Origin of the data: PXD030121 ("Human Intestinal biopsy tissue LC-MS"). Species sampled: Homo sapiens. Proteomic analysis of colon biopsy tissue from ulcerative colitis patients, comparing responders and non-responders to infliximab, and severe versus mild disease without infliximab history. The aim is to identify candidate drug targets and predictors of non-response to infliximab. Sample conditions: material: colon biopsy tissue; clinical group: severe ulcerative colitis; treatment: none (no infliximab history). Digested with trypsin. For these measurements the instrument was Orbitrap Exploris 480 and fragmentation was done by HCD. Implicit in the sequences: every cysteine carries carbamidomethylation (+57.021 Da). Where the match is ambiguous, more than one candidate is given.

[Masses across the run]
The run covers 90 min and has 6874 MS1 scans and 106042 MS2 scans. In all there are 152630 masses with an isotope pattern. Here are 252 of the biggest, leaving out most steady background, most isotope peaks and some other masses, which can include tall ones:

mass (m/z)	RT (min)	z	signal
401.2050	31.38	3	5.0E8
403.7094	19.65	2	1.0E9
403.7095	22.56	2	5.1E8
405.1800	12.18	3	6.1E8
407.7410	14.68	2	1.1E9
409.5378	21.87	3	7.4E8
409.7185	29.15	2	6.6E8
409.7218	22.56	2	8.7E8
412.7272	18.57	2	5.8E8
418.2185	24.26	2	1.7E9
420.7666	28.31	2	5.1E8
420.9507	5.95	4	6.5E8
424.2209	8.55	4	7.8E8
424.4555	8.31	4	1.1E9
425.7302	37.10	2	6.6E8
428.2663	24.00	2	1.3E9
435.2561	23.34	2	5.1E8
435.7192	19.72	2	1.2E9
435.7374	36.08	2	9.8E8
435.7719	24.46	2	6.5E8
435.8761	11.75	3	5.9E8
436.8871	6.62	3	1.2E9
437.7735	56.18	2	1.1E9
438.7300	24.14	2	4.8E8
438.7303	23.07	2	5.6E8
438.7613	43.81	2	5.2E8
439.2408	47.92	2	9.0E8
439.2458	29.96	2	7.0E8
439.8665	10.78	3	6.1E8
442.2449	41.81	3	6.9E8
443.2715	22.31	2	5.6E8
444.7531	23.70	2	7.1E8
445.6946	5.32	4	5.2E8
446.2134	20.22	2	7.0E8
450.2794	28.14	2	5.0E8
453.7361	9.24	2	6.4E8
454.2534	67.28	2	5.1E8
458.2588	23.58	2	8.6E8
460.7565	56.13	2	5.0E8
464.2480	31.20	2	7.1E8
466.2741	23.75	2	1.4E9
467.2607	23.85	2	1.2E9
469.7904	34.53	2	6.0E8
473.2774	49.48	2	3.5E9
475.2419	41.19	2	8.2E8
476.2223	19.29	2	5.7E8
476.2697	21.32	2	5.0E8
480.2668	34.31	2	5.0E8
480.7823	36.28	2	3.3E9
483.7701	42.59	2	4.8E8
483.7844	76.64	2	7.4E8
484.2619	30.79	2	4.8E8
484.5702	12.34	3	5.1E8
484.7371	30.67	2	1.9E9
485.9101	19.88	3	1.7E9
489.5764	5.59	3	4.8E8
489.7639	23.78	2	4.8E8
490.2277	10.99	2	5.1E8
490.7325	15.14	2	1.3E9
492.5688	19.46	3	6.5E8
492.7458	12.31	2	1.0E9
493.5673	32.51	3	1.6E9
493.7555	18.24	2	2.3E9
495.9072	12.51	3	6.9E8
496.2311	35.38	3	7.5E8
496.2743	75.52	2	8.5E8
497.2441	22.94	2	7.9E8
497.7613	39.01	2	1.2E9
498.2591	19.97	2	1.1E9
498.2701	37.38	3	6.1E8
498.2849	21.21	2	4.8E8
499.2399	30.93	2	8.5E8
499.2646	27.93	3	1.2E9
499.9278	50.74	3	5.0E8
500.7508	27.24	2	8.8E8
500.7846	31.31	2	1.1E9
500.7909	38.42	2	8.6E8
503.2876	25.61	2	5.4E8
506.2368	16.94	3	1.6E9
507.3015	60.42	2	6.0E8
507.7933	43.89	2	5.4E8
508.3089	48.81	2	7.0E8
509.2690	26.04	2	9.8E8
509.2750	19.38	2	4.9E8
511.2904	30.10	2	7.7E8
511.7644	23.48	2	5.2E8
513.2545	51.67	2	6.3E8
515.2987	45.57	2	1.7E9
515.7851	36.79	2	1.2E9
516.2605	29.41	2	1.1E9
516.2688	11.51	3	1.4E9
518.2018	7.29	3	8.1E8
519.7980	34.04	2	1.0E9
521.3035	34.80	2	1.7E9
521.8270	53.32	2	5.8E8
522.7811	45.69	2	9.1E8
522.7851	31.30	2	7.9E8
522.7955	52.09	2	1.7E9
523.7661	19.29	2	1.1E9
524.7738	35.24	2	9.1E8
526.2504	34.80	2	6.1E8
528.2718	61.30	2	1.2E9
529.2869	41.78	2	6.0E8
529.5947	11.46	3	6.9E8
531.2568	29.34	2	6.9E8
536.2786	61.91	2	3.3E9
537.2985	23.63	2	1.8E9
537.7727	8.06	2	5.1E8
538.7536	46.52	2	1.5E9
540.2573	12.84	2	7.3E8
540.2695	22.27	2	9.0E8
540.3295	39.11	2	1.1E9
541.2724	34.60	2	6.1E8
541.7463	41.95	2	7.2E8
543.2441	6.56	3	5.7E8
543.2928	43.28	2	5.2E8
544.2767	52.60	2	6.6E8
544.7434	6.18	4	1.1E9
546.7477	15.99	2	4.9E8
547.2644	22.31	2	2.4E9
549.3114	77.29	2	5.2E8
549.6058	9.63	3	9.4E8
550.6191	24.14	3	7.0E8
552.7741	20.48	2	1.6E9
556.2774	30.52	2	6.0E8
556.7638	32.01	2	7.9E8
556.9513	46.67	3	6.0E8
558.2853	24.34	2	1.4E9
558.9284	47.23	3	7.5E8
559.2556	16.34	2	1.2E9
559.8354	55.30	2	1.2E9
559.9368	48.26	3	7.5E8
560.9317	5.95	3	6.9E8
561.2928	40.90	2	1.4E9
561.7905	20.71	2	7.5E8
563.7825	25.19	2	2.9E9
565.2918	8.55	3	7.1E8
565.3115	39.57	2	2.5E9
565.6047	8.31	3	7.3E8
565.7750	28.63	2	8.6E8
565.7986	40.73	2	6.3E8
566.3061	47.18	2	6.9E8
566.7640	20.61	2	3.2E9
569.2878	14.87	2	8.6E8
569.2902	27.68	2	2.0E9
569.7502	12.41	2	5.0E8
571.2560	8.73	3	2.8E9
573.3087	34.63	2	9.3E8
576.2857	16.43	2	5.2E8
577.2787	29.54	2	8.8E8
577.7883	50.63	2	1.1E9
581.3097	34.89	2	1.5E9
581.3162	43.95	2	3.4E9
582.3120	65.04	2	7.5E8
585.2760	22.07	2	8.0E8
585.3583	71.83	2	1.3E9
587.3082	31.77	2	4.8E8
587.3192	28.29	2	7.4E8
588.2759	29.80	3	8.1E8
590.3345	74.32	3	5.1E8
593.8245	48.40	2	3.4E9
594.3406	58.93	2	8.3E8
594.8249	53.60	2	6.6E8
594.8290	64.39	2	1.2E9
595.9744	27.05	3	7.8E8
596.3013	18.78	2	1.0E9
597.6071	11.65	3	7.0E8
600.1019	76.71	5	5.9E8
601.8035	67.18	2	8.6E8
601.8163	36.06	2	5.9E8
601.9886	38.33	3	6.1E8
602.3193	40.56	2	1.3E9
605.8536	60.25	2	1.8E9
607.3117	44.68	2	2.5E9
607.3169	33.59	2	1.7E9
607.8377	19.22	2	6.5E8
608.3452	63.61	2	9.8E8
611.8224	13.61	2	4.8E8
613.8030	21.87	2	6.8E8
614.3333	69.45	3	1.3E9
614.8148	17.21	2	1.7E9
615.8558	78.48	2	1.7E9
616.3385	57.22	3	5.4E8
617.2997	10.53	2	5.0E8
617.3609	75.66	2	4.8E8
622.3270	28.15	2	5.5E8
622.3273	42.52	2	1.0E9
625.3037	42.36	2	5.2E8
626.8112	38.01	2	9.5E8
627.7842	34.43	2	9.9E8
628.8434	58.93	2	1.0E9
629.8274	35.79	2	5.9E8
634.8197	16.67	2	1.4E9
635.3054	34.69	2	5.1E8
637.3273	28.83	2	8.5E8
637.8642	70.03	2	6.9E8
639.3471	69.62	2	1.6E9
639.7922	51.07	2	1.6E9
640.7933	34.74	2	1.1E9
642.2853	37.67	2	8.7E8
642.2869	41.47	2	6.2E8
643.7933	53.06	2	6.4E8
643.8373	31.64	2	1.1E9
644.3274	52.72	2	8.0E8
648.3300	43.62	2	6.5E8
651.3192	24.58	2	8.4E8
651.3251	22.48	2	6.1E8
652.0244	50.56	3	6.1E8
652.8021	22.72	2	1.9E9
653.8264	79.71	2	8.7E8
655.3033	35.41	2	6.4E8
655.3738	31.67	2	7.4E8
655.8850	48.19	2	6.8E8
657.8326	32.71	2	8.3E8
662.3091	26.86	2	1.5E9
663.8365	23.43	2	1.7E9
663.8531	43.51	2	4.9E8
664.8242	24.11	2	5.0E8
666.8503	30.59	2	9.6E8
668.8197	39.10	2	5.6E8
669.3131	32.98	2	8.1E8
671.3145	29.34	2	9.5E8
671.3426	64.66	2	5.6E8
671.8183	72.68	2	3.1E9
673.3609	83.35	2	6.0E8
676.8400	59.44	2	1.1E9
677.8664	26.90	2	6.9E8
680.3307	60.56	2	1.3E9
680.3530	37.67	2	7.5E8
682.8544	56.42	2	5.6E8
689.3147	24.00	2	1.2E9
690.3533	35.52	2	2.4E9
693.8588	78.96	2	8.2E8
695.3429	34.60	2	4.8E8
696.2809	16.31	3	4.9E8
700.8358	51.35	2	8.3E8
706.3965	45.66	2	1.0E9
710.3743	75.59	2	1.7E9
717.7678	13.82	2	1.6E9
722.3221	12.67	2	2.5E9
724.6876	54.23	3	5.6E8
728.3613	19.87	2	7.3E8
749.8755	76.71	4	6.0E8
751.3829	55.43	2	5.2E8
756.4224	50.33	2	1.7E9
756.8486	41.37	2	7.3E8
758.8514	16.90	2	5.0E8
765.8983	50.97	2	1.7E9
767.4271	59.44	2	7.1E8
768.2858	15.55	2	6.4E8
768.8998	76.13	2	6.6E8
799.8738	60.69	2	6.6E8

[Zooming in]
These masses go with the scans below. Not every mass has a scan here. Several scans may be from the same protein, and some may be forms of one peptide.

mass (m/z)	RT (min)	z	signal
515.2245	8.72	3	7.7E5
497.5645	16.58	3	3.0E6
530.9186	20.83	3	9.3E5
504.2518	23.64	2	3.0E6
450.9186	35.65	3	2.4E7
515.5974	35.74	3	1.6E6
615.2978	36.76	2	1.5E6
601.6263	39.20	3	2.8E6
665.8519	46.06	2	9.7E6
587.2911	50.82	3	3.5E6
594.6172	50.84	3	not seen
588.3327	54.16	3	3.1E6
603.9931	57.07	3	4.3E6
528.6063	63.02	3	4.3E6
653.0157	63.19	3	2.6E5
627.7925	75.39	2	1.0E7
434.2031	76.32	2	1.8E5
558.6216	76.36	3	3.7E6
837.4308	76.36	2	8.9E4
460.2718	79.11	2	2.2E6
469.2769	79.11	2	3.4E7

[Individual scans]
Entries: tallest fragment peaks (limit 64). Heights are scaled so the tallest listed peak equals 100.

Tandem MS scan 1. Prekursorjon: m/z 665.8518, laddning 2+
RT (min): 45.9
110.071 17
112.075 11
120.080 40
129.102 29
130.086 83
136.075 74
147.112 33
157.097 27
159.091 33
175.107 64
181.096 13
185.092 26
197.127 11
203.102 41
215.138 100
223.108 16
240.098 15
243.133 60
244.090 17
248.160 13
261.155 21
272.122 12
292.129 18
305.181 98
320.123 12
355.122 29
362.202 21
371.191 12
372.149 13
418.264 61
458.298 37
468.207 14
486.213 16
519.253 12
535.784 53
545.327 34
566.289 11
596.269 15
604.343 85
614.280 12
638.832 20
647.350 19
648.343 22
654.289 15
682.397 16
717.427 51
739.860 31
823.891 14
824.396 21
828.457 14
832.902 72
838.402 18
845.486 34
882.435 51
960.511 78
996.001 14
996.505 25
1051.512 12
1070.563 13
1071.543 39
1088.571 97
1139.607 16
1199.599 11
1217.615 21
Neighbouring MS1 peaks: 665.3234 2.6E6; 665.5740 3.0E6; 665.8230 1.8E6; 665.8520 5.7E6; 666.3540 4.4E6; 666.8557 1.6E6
Leading candidate: LEQDQLWIGTK (prob. 0.99)
Assigned peaks:
| m/z | ion |
|---|---|
| 129.102 | y(1)-H2O |
| 130.086 | y(1)-NH3 |
| 147.112 | y(1) |
| 159.091 | imm. W |
| 215.138 | a(2) |
| 243.133 | b(2) |
| 244.090 | QD internal |
| 248.160 | y(2) |
| 305.181 | y(3) |
| 371.191 | b(3) |
| 372.149 | QDQ internal |
| 418.264 | y(4) |
| 468.207 | b(4)-H2O |
| 486.213 | b(4) |
| 535.784 | y(9)-H2O^2 |
| 596.269 | b(5)-H2O |
| 604.343 | y(5) |
| 614.280 | b(5) |
| 717.427 | y(6) |
| 828.457 | y(7)-NH3 |
| 845.486 | y(7) |
| 960.511 | y(8) |
| 1070.563 | y(9)-H2O |
| 1071.543 | y(9)-NH3 |
| 1088.571 | y(9) |
| 1199.599 | y(10)-H2O |
| 1217.615 | y(10) |

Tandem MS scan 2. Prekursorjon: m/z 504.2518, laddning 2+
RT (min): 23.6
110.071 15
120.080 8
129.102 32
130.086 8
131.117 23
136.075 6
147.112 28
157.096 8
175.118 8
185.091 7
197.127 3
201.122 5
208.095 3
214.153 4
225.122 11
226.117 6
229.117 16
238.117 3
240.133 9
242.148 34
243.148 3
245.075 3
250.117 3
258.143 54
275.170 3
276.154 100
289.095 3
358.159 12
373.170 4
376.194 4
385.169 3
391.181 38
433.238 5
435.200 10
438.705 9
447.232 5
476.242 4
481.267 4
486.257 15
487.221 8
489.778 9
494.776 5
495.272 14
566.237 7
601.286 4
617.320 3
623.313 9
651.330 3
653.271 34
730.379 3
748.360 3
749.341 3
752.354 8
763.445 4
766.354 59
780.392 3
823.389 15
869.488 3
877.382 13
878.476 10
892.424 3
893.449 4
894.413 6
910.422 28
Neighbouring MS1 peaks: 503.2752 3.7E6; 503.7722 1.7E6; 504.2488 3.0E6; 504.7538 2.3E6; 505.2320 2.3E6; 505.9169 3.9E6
Leading candidate: LQISMCQK (prob. 0.99)
Assigned peaks:
| m/z | ion |
|---|---|
| 129.102 | y(1)-H2O |
| 130.086 | y(1)-NH3 |
| 147.112 | y(1) |
| 214.153 | a(2) |
| 225.122 | b(2)-NH3 |
| 242.148 | b(2) |
| 258.143 | y(2)-NH3 |
| 275.170 | y(2) |
| 435.200 | y(3) |
| 438.705 | y(7)-H2O^2 |
| 566.237 | y(4) |
| 653.271 | y(5) |
| 766.354 | y(6) |
| 877.382 | y(7)-NH3 |
| 894.413 | y(7) |

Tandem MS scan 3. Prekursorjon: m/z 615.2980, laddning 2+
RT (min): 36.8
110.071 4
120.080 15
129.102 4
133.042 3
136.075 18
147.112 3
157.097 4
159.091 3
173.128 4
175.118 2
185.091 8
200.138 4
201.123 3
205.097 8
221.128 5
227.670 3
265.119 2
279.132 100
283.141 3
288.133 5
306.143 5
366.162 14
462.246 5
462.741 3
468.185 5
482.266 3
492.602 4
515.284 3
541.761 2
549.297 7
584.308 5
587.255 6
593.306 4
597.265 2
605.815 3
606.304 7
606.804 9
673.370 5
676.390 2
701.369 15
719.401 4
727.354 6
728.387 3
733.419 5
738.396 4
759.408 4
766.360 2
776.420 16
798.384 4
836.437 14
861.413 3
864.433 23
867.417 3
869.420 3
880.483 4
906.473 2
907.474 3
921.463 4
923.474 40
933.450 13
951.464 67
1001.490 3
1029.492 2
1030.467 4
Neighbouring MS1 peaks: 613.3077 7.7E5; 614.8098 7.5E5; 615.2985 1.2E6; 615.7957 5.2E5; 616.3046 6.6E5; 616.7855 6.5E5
Leading candidate: AR(+28.03)ATSWYSPY (prob. 0.35)
Assigned peaks:
| m/z | ion |
|---|---|
| 136.075 | imm. Y |
| 157.097 | SP-CO internal |
| 159.091 | imm. W |
| 185.091 | SP internal |
| 279.132 | y(2) |
| 366.162 | y(3) |
| 673.370 | a(6) |
| 701.369 | b(6) |
| 836.437 | a(7) |
| 864.433 | b(7) |
| 923.474 | a(8) |
| 933.450 | b(8)-H2O |
| 951.464 | b(8) |

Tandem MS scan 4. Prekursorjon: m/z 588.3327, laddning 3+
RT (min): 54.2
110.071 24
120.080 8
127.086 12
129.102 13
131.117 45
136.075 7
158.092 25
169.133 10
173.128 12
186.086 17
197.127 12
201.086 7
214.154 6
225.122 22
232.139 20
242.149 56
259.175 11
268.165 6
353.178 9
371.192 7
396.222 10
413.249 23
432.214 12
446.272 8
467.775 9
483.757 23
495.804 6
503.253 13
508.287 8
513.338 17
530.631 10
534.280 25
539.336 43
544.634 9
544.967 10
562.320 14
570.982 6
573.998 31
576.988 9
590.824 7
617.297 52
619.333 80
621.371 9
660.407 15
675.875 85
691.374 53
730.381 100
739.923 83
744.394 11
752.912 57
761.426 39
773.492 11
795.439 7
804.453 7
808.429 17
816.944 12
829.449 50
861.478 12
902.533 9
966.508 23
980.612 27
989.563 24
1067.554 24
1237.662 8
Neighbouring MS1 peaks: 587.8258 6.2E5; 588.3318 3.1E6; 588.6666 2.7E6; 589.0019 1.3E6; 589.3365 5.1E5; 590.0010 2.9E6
Leading candidate: LQK(+43.01)LGITHVLNAAEGR (prob. 0.90)
Assigned peaks:
| m/z | ion |
|---|---|
| 110.071 | imm. H |
| 158.092 | y(1)-NH3 |
| 186.086 | NA internal |
| 201.086 | AE internal |
| 214.154 | a(2) |
| 225.122 | b(2)-NH3 |
| 232.139 | y(2) |
| 242.149 | b(2) |
| 396.222 | b(3)-NH3 |
| 413.249 | b(3) |
| 432.214 | y(4) |
| 467.775 | b(8)^2 |
| 483.757 | y(9)^2 |
| 503.253 | y(5) |
| 534.280 | y(10)^2 |
| 590.824 | y(11)^2 |
| 617.297 | y(6) |
| 619.333 | y(12)^2 |
| 675.875 | y(13)^2 |
| 730.381 | y(7) |
| 752.912 | y(14)-NH3^2 |
| 761.426 | y(14)^2 |
| 816.944 | y(15)-NH3^2 |
| 829.449 | y(8) |
| 966.508 | y(9) |
| 1067.554 | y(10) |
| 1237.662 | y(12) |

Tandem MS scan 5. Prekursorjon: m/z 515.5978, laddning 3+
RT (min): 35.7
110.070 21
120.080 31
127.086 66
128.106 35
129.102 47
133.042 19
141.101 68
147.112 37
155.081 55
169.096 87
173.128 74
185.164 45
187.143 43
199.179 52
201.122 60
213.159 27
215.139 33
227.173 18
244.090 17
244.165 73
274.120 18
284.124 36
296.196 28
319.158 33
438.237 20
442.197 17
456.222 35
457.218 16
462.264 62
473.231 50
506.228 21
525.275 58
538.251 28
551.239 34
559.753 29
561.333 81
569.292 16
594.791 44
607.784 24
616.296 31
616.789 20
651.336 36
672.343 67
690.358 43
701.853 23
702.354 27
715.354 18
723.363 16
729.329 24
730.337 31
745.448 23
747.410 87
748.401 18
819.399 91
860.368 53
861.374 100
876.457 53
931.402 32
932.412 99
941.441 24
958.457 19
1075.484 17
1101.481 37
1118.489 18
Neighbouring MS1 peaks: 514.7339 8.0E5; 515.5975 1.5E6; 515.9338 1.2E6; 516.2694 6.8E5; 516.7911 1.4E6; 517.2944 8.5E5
Leading candidate: VTILCDK(+43.01)FSGHPK (prob. 0.85)
Assigned peaks:
| m/z | ion |
|---|---|
| 110.070 | imm. H |
| 120.080 | imm. F |
| 129.102 | y(1)-H2O |
| 133.042 | imm. C(cam) |
| 147.112 | y(1) |
| 173.128 | a(2) |
| 201.122 | b(2) |
| 244.165 | y(2) |
| 296.196 | b(3)-H2O |
| 525.275 | y(5) |
| 551.239 | y(9)-NH3^2 |
| 559.753 | y(9)^2 |
| 607.784 | y(10)-NH3^2 |
| 616.296 | y(10)^2 |
| 672.343 | y(6) |
| 723.363 | y(12)^2 |
| 941.441 | y(8)-NH3 |
| 1101.481 | y(9)-NH3 |

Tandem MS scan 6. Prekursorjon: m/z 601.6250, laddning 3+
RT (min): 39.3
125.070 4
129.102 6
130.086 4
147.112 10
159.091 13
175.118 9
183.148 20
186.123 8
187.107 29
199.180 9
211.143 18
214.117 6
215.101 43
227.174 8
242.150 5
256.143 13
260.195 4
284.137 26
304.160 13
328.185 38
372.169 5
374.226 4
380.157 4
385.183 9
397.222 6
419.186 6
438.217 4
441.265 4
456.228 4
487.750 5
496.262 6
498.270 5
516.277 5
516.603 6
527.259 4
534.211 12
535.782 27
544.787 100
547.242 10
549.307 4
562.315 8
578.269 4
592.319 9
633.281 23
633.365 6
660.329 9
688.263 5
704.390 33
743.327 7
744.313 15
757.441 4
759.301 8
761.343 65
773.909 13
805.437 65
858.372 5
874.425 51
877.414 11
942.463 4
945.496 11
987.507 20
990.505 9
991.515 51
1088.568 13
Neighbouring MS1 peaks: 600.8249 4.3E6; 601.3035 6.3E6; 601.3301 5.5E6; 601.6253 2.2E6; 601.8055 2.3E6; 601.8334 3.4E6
Leading candidate: AACEQQAVALTLQEDR (prob. 0.90)
Assigned peaks:
| m/z | ion |
|---|---|
| 125.070 | b(2)-H2O |
| 175.118 | y(1) |
| 419.186 | y(3) |
| 547.242 | y(4) |
| 549.307 | y(10)-H2O^2 |
| 660.329 | y(5) |
| 688.263 | b(6) |
| 759.301 | b(7) |
| 858.372 | b(8) |
| 945.496 | y(8) |
Likely co-fragmented peptide: IPWTAASSQLK (2+, m/z 601.33): y(1) 147.112, b(2) 211.143, y(2) 260.195, b(3) 397.222, b(4) 498.270, y(5) 562.315, y(7) 704.390, y(8) 805.437, b(9) 942.463, y(9) 991.515, y(10) 1088.568

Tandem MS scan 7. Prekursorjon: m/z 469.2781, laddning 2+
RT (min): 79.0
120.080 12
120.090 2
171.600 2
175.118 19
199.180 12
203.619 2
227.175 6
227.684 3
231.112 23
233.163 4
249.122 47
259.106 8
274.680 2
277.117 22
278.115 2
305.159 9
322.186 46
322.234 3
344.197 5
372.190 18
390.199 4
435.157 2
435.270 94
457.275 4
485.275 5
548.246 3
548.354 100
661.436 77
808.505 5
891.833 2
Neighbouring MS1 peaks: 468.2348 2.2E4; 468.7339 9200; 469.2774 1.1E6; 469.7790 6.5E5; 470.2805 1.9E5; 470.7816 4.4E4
Leading candidate: EFLLIFR (prob. 0.99)
Assigned peaks:
| m/z | ion |
|---|---|
| 120.080 | imm. F |
| 175.118 | y(1) |
| 199.180 | LL-CO internal |
| 227.175 | LL internal |
| 249.122 | a(2) |
| 259.106 | b(2)-H2O |
| 274.680 | y(4)^2 |
| 277.117 | b(2) |
| 305.159 | y(2)-NH3 |
| 322.186 | y(2) |
| 372.190 | b(3)-H2O |
| 390.199 | b(3) |
| 435.270 | y(3) |
| 485.275 | b(4)-H2O |
| 548.354 | y(4) |
| 661.436 | y(5) |
| 808.505 | y(6) |

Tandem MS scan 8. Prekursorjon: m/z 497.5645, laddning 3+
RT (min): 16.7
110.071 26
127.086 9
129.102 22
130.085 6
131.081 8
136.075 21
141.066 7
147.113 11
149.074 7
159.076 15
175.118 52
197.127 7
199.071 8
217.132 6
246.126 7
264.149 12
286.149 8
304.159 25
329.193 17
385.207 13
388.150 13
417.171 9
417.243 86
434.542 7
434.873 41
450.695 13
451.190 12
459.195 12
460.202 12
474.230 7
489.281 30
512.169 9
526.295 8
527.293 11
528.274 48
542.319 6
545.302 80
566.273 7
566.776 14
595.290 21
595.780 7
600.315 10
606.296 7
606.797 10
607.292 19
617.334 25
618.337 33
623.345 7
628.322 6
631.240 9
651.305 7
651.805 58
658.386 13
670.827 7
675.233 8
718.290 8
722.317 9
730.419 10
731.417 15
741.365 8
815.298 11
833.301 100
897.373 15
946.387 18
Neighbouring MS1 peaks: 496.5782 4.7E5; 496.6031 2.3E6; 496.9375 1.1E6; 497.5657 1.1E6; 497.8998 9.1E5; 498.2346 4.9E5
Leading candidate: GTYHGDSDLQLER (prob. 0.99)
Assigned peaks:
| m/z | ion |
|---|---|
| 110.071 | imm. H |
| 131.081 | a(2) |
| 136.075 | imm. Y |
| 141.066 | b(2)-H2O |
| 159.076 | b(2) |
| 175.118 | y(1) |
| 264.149 | y(4)-H2O^2 |
| 286.149 | y(2)-H2O |
| 304.159 | y(2) |
| 417.243 | y(3) |
| 459.195 | b(4) |
| 527.293 | y(4)-H2O |
| 528.274 | y(4)-NH3 |
| 545.302 | y(4) |
| 631.240 | b(6) |
| 658.386 | y(5) |
| 815.298 | b(8)-H2O |
| 833.301 | b(8) |
| 946.387 | b(9) |

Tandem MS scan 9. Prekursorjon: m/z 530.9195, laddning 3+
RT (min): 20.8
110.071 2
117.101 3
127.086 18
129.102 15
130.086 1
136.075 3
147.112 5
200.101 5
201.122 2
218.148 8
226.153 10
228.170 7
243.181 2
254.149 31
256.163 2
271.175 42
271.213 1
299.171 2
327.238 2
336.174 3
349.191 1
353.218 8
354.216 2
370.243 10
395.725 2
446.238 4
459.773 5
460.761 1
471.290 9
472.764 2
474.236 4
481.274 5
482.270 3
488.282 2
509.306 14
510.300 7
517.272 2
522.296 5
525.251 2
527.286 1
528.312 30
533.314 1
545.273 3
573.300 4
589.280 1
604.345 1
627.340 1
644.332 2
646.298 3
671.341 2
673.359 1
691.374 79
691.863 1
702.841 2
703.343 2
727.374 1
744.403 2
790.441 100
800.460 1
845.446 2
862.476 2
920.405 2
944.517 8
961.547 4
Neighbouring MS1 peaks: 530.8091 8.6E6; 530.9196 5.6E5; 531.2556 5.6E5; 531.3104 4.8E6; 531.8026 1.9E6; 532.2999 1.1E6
Leading candidate: ADLNQGIGEPQSPSR + a sodium ion in place of a proton (+21.982 Da) (site open) (prob. 0.35)
Assigned peaks:
| m/z | ion |
|---|---|
| 336.174 | y(6)^2 |
| 446.238 | y(4) |
| 525.251 | y(10)^2 |
| 589.280 | y(11)^2 |
| 646.298 | y(12)^2 |
| 671.341 | y(6) |
| 702.841 | y(13)^2 |
| 703.343 | y(13)^2 13C |
| 920.405 | b(9) |

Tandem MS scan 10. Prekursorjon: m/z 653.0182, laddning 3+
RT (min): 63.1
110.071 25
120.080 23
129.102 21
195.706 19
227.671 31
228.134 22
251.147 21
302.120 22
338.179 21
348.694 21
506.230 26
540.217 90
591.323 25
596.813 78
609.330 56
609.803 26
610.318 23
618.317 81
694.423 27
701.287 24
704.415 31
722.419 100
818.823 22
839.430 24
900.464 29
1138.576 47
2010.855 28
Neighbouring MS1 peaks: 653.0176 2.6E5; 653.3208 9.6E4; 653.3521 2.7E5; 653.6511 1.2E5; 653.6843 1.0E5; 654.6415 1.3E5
Leading candidate: IHSITGLPPAMQK(+43.01)VMYK (prob. 0.40)
Assigned peaks:
| m/z | ion |
|---|---|
| 110.071 | imm. H |
| 129.102 | y(1)-H2O |
| 251.147 | b(2) |
| 338.179 | b(3) |
| 591.323 | b(6)-H2O |
| 609.330 | b(6) |
| 609.803 | y(10)-NH3^2 |
| 618.317 | y(10)^2 |
| 694.423 | a(7) |
| 704.415 | b(7)-H2O |
| 722.419 | b(7) |
| 839.430 | y(6) |
| 1138.576 | y(9) |

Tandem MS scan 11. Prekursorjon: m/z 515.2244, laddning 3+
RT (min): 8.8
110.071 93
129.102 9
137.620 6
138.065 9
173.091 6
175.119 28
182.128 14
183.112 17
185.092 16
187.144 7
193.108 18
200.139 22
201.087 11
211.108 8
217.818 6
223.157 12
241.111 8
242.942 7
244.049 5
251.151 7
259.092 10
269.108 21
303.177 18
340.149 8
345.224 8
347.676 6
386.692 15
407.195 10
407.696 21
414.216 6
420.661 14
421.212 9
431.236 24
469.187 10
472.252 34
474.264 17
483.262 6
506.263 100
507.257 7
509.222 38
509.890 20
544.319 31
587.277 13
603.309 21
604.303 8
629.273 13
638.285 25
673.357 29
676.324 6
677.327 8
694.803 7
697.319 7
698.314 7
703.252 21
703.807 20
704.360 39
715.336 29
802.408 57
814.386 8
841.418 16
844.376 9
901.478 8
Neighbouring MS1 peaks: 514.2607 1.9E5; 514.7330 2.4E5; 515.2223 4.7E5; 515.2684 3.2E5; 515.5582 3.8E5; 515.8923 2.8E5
Leading candidate: HMSSMEHTEEGLR (prob. 0.99)
Assigned peaks:
| m/z | ion |
|---|---|
| 110.071 | imm. H |
| 175.119 | y(1) |
| 241.111 | a(2) |
| 269.108 | b(2) |
| 345.224 | y(3) |
| 420.661 | b(7)^2 |
| 421.212 | y(7)^2 |
| 474.264 | y(4) |
| 509.222 | precursor-H2O^3 |
| 603.309 | y(5) |
| 629.273 | y(11)-H2O^2 |
| 638.285 | y(11)^2 |
| 694.803 | y(12)-H2O^2 |
| 703.252 | b(6) |
| 703.807 | y(12)^2 |
| 704.360 | y(6) |
| 841.418 | y(7) |
Likely co-fragmented peptide: QVEELQQR (2+, m/z 515.27): y(2) 303.177, y(3) 431.236, y(4) 544.319, y(6) 802.408, y(7) 901.478

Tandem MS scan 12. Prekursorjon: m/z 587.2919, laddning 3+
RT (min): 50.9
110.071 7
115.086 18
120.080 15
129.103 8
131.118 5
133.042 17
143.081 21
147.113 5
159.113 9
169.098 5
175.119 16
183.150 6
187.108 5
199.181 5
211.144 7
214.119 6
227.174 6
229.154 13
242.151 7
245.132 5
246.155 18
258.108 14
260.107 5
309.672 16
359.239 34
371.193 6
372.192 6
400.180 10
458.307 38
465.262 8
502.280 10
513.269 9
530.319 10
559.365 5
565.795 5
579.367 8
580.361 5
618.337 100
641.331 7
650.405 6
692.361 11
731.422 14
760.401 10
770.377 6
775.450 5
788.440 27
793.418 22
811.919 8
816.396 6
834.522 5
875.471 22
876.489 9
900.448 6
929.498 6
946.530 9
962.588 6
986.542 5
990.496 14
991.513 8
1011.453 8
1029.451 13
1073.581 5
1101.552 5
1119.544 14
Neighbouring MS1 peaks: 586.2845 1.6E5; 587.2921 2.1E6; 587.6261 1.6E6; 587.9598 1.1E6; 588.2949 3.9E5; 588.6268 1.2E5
Leading candidate: AAAGELQEDSGLCVLAR (prob. 0.99)
Assigned peaks:
| m/z | ion |
|---|---|
| 115.086 | a(2) |
| 133.042 | imm. C(cam) |
| 143.081 | b(2) |
| 175.119 | y(1) |
| 214.119 | b(3) |
| 242.151 | LQ internal |
| 246.155 | y(2) |
| 258.108 | QE internal |
| 260.107 | CV internal |
| 309.672 | y(5)^2 |
| 359.239 | y(3) |
| 371.193 | ELQ internal |
| 400.180 | b(5) |
| 458.307 | y(4) |
| 513.269 | b(6) |
| 618.337 | y(5) |
| 641.331 | b(7) |
| 731.422 | y(6) |
| 788.440 | y(7) |
| 875.471 | y(8) |
| 990.496 | y(9) |
| 1029.451 | b(11) |
| 1119.544 | y(10) |

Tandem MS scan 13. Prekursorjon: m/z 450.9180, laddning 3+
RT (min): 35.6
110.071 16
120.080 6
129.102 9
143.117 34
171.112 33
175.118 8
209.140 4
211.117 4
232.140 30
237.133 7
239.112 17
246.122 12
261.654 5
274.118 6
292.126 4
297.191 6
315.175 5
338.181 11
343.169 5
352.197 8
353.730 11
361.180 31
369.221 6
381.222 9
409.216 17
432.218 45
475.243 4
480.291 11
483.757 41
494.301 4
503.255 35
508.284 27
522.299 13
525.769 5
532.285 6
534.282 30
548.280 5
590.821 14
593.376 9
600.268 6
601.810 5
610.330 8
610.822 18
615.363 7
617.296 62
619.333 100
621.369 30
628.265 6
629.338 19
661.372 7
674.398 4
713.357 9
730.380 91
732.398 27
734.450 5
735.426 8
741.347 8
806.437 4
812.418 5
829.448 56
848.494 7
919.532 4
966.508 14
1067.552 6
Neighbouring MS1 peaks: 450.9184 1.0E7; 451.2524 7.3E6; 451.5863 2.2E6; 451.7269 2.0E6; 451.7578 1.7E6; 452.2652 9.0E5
Compared with scan 4, this peptide measures about 412.24 Da lighter. Shared peaks include scan 4's y(7), y(8), y(9), y(9)^2, y(10), y(10)^2, y(11)^2 and y(12)^2. Shifted by that mass, divided by the ion's charge: scan 4's b(8)^2 to 261.654 (b(5)^2 here).
Leading candidate: LGITHVLNAAEGR (prob. 0.99)
Assigned peaks:
| m/z | ion |
|---|---|
| 110.071 | imm. H |
| 143.117 | a(2) |
| 171.112 | b(2) |
| 175.118 | y(1) |
| 209.140 | HV-CO internal |
| 211.117 | TH-CO internal |
| 232.140 | y(2) |
| 237.133 | HV internal |
| 239.112 | TH internal |
| 261.654 | b(5)^2 |
| 338.181 | THV internal |
| 343.169 | y(3)-H2O |
| 352.197 | ITH internal |
| 361.180 | y(3) |
| 409.216 | GITH internal |
| 432.218 | y(4) |
| 475.243 | y(9)-NH3^2 |
| 483.757 | y(9)^2 |
| 503.255 | y(5) |
| 522.299 | b(5) |
| 525.769 | y(10)-NH3^2 |
| 534.282 | y(10)^2 |
| 590.821 | y(11)^2 |
| 593.376 | a(6) |
| 600.268 | y(6)-NH3 |
| 610.330 | y(12)-H2O^2 |
| 610.822 | y(12)-NH3^2 |
| 617.296 | y(6) |
| 619.333 | y(12)^2 |
| 621.369 | b(6) |
| 713.357 | y(7)-NH3 |
| 730.380 | y(7) |
| 734.450 | b(7) |
| 812.418 | y(8)-NH3 |
| 829.448 | y(8) |
| 848.494 | b(8) |
| 919.532 | b(9) |
| 966.508 | y(9) |
| 1067.552 | y(10) |

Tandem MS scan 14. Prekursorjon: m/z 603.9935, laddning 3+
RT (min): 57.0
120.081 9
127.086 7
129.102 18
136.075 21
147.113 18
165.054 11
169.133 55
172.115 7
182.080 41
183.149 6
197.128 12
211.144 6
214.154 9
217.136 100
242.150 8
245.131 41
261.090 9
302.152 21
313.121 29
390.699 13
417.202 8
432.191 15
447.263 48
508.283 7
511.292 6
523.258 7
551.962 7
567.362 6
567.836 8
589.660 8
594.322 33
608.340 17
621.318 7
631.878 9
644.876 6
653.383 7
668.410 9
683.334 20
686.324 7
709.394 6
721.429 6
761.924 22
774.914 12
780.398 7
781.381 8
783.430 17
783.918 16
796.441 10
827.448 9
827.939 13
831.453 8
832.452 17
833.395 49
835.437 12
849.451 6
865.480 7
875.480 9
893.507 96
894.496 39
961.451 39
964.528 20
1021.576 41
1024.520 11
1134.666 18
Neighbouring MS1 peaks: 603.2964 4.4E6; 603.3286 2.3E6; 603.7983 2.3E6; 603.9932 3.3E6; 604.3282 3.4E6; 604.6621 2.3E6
Leading candidate: LMMEK(+43.01)LGAPQTHLGLK (prob. 0.90)
Assigned peaks:
| m/z | ion |
|---|---|
| 129.102 | y(1)-H2O |
| 147.113 | y(1) |
| 217.136 | a(2) |
| 242.150 | LGA internal |
| 245.131 | b(2) |
| 432.191 | MEK(+43.01) internal |
| 447.263 | y(8)^2 |
| 511.292 | y(10)^2 |
| 567.362 | y(5) |
| 567.836 | y(11)^2 |
| 644.876 | y(12)-NH3^2 |
| 653.383 | y(12)^2 |
| 668.410 | y(6) |
| 709.394 | y(13)-NH3^2 |
| 774.914 | y(14)-NH3^2 |
| 783.430 | y(14)^2 |
| 893.507 | y(8) |
| 1021.576 | y(10) |
| 1134.666 | y(11) |

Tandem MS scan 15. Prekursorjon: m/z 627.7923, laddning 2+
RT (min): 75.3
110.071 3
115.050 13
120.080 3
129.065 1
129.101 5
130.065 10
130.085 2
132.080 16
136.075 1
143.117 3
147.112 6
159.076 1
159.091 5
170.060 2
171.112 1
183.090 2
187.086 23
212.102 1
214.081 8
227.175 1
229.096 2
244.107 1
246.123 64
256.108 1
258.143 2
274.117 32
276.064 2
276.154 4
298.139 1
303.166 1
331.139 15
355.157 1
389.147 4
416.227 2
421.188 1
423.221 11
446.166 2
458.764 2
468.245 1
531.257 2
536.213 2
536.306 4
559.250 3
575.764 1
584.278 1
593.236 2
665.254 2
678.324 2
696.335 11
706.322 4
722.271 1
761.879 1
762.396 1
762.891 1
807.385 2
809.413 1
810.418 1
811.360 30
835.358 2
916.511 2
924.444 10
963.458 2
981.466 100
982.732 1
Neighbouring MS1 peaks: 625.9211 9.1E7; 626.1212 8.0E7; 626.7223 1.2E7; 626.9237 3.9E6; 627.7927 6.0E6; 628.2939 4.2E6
Leading candidate: SWGIDCLFEK (prob. 0.99)
Assigned peaks:
| m/z | ion |
|---|---|
| 120.080 | imm. F |
| 129.101 | y(1)-H2O |
| 130.085 | y(1)-NH3 |
| 143.117 | GI-CO internal |
| 147.112 | y(1) |
| 159.091 | imm. W |
| 171.112 | GI internal |
| 244.107 | WG internal |
| 246.123 | a(2) |
| 256.108 | b(2)-H2O |
| 258.143 | y(2)-H2O |
| 274.117 | b(2) |
| 276.064 | DC internal |
| 276.154 | y(2) |
| 331.139 | b(3) |
| 389.147 | IDC internal |
| 421.188 | CLF internal |
| 423.221 | y(3) |
| 446.166 | GIDC internal |
| 531.257 | a(5) |
| 536.213 | DCLF internal |
| 536.306 | y(4) |
| 559.250 | b(5) |
| 575.764 | y(9)-NH3^2 |
| 584.278 | y(9)^2 |
| 678.324 | y(5)-H2O |
| 696.335 | y(5) |
| 811.360 | y(6) |
| 924.444 | y(7) |
| 963.458 | y(8)-H2O |
| 981.466 | y(8) |

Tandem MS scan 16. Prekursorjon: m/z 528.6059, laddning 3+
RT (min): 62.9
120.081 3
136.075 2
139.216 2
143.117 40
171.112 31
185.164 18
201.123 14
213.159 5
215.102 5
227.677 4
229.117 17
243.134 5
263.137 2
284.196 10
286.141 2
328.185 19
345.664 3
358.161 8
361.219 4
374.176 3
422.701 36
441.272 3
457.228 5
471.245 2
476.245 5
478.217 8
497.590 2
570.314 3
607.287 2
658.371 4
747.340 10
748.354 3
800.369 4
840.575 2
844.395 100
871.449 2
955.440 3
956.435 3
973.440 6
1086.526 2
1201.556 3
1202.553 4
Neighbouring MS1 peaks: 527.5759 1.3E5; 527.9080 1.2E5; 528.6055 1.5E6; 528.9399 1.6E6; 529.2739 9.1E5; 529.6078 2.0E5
Leading candidate: AVLVDLEPGT(-18.01)MDSVR (prob. 0.90)
Assigned peaks:
| m/z | ion |
|---|---|
| 143.117 | a(2) |
| 171.112 | b(2) |
| 185.164 | VL-CO internal |
| 201.123 | DL-CO internal |
| 213.159 | VL internal |
| 215.102 | VD internal |
| 229.117 | DL internal |
| 243.134 | LE internal |
| 284.196 | b(3) |
| 328.185 | LVD internal |
| 345.664 | y(6)^2 |
| 358.161 | DLE internal |
| 361.219 | y(3) |
| 374.176 | y(7)^2 |
| 422.701 | y(8)^2 |
| 441.272 | LVDL internal |
| 457.228 | VDLE internal |
| 476.245 | y(4) |
| 478.217 | y(9)-H2O^2 |
| 607.287 | y(5) |
| 747.340 | y(7) |
| 844.395 | y(8) |
| 973.440 | y(9) |
| 1086.526 | y(10) |
| 1201.556 | y(11) |
| 1202.553 | y(11) 13C |

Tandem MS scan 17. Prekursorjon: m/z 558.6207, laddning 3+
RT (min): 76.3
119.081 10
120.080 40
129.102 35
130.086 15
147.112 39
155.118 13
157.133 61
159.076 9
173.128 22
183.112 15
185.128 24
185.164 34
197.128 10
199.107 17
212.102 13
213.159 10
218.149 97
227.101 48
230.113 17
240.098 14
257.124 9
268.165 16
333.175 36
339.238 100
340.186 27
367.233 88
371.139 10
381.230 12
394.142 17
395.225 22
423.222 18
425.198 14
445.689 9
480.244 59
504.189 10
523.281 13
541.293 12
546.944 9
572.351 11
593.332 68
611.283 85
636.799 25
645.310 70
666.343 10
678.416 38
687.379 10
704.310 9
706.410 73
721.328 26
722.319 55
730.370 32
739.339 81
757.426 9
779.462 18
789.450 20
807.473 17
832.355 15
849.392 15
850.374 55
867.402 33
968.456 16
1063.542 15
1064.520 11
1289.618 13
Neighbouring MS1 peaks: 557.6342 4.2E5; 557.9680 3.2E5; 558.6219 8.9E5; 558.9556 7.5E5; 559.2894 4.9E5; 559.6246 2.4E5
Leading candidate: ALTVPE(-18.01)LTQQMFDAK (prob. 0.85)
Assigned peaks:
| m/z | ion |
|---|---|
| 120.080 | imm. F |
| 129.102 | y(1)-H2O |
| 130.086 | y(1)-NH3 |
| 147.112 | y(1) |
| 157.133 | a(2) |
| 185.128 | b(2) |
| 197.128 | VP internal |
| 212.102 | TQ-H2O internal |
| 218.149 | y(2) |
| 230.113 | TQ internal |
| 257.124 | QQ internal |
| 268.165 | b(3)-H2O |
| 333.175 | y(3) |
| 367.233 | b(4)-H2O |
| 394.142 | MFD internal |
| 423.222 | PE(-18.01)LT internal |
| 425.198 | y(7)-H2O^2 |
| 480.244 | y(4) |
| 593.332 | b(6) |
| 611.283 | y(5) |
| 636.799 | y(11)-NH3^2 |
| 645.310 | y(11)^2 |
| 678.416 | a(7) |
| 706.410 | b(7) |
| 721.328 | y(6)-H2O |
| 722.319 | y(6)-NH3 |
| 739.339 | y(6) |
| 789.450 | b(8)-H2O |
| 849.392 | y(7)-H2O |
| 850.374 | y(7)-NH3 |
| 867.402 | y(7) |
| 968.456 | y(8) |
| 1289.618 | y(11) |

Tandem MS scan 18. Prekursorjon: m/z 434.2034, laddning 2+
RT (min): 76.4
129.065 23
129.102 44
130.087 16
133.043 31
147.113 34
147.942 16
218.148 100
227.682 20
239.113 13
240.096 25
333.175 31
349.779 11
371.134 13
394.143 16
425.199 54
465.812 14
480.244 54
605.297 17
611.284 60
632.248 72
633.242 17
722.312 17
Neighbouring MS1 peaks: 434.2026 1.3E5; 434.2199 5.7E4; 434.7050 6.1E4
Relative to scan 17, the neutral mass is about 806.45 Da lighter. The peaks in common include that scan's y(1), y(2), y(3), y(4) and y(5).
Leading candidate: QQMFDAK (prob. 0.99)
Assigned peaks:
| m/z | ion |
|---|---|
| 129.102 | y(1)-H2O |
| 130.087 | y(1)-NH3 |
| 147.113 | y(1) |
| 218.148 | y(2) |
| 239.113 | b(2)-H2O |
| 240.096 | b(2)-NH3 |
| 333.175 | y(3) |
| 371.134 | b(3)-NH3 |
| 394.143 | MFD internal |
| 425.199 | precursor-H2O^2 |
| 480.244 | y(4) |
| 611.284 | y(5) |
| 632.248 | b(5)-H2O |
| 722.312 | y(6)-NH3 |

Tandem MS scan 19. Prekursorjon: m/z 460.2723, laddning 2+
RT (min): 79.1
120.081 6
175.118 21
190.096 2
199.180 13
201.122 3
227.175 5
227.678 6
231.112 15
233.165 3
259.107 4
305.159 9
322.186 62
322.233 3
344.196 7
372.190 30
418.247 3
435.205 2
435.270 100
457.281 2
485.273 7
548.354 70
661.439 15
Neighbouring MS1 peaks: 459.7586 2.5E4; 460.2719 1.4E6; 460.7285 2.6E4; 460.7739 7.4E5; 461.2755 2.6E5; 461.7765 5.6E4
Relative to scan 7, the neutral mass is about 18.01 Da lighter. Shared peaks include that scan's y(1), y(2), y(3), y(4) and y(5). Shifted by that mass: that scan's b(2) to 259.107, b(3) to 372.190.
Leading candidate: (-18.01)-EFLLIFR (prob. 0.75)
Assigned peaks:
| m/z | ion |
|---|---|
| 120.081 | imm. F |
| 175.118 | y(1) |
| 199.180 | LL-CO internal |
| 227.175 | LL internal |
| 231.112 | a(2) |
| 259.107 | b(2) |
| 305.159 | y(2)-NH3 |
| 322.186 | y(2) |
| 344.196 | a(3) |
| 372.190 | b(3) |
| 418.247 | y(3)-NH3 |
| 435.270 | y(3) |
| 457.281 | a(4) |
| 485.273 | b(4) |
| 548.354 | y(4) |
| 661.439 | y(5) |

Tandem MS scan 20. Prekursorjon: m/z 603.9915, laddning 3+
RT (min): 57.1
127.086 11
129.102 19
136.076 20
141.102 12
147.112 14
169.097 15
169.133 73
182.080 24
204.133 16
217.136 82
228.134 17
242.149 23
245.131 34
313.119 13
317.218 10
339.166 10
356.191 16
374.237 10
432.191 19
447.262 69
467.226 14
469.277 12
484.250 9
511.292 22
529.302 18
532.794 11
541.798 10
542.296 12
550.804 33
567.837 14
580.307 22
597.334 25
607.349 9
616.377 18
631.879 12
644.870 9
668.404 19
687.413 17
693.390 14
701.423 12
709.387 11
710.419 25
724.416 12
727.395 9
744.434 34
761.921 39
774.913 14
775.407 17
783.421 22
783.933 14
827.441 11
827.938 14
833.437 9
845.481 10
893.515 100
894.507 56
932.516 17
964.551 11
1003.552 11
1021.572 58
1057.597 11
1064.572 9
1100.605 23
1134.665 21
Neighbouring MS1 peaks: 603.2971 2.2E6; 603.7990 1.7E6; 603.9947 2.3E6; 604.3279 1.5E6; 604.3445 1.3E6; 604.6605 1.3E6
The same precursor as scan 14 and at about the same time. Shared peaks include that scan's y(6), y(8), y(8)^2, y(10), y(10)^2, y(11), y(11)^2 and y(14)^2.
Leading candidate: LMMEK(+43.01)LGAPQTHLGLK (prob. 0.60) or (+43.01)-LMMEKLGAPQTHLGLK (prob. 0.25)
Positional isomers that this scan does not fully resolve.
Assigned peaks, assuming the first:
| m/z | ion |
|---|---|
| 129.102 | y(1)-H2O |
| 147.112 | y(1) |
| 217.136 | a(2) |
| 242.149 | LGA internal |
| 245.131 | b(2) |
| 317.218 | y(3) |
| 432.191 | MEK(+43.01) internal |
| 447.262 | y(8)^2 |
| 511.292 | y(10)^2 |
| 567.837 | y(11)^2 |
| 644.870 | y(12)-NH3^2 |
| 668.404 | y(6) |
| 709.387 | y(13)-NH3^2 |
| 774.913 | y(14)-NH3^2 |
| 783.421 | y(14)^2 |
| 893.515 | y(8) |
| 964.551 | y(9) |
| 1003.552 | y(10)-H2O |
| 1021.572 | y(10) |
| 1134.665 | y(11) |

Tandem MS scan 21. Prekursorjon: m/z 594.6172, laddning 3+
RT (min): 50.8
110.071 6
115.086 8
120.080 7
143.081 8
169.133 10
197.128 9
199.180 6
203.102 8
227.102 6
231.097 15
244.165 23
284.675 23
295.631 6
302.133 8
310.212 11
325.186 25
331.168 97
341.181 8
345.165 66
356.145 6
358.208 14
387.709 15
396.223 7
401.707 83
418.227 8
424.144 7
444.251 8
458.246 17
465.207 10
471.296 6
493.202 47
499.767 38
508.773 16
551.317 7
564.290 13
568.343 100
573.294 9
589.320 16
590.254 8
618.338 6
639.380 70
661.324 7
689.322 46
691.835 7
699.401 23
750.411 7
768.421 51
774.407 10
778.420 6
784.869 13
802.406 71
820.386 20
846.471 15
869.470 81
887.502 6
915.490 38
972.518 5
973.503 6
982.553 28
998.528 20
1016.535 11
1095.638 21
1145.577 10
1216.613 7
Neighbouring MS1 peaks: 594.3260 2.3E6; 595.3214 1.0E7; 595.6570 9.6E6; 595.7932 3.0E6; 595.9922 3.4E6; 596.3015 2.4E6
Leading candidate: unknown

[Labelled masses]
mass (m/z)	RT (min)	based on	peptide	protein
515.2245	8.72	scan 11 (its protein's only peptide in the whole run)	HMSSMEHTEEGLR	BCAS3 (rests on one peptide)
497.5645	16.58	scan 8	GTYHGDSDLQLER	TUBB4B (or a close relative)
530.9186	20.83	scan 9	ADLNQGIGEPQSPSR plus a sodium ion in place of a proton (+21.982 Da), site not determined (only a guess)	EFHD2, if the peptide is right
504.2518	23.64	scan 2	LQISMCQK	FKBP5
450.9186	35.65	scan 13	LGITHVLNAAEGR	DUSP3
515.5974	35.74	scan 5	VTILCDK(+43.01)FSGHPK	PABPN1 (or a close relative)
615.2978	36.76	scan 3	AR(+28.03)ATSWYSPY (only a guess)	PABPN1 (or a close relative), if the peptide is right
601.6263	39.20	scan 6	AACEQQAVALTLQEDR	PAXX
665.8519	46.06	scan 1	LEQDQLWIGTK	UBFD1
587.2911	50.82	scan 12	AAAGELQEDSGLCVLAR	EFHD2
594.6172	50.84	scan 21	unknown	-
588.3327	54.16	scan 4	LQK(+43.01)LGITHVLNAAEGR	DUSP3
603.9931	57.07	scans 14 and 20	LMMEK(+43.01)LGAPQTHLGLK	EFHD2 (or a close relative)
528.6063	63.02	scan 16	AVLVDLEPGT(-18.01)MDSVR	TUBB4B (or a close relative)
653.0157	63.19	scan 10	IHSITGLPPAMQK(+43.01)VMYK (only a guess)	UBFD1, if the peptide is right
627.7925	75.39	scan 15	SWGIDCLFEK	TPMT
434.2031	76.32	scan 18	QQMFDAK	TUBB4B (or a close relative)
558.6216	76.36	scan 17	ALTVPE(-18.01)LTQQMFDAK	TUBB4B (or a close relative)
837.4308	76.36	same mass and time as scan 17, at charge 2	ALTVPE(-18.01)LTQQMFDAK	TUBB4B (or a close relative)
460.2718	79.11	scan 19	(-18.01)-EFLLIFR (uncertain)	EFHD2, if the peptide is right
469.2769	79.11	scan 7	EFLLIFR	EFHD2

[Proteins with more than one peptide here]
- Scans 4 and 13: 2 peptides of Dual specificity protein phosphatase 3 (DUSP3, P51452). These scans cover residues 51-66 of its 185 residues.
- Scans 7, 12, 14 and 20: 3 peptides of EF-hand domain-containing protein D2 (EFHD2, Q96C19). These scans cover residues 119-134, 152-158 and 160-176 of its 240 residues. 1 of the peptides could also come from a close relative. Scans 9 and 19 may belong here too.
- Scans 8, 16, 17 and 18: 4 peptides of Tubulin beta-4B chain (TUBB4B, P68371). These scans cover residues 34-46, 63-77 and 283-297 of its 445 residues. Each could also come from a close relative.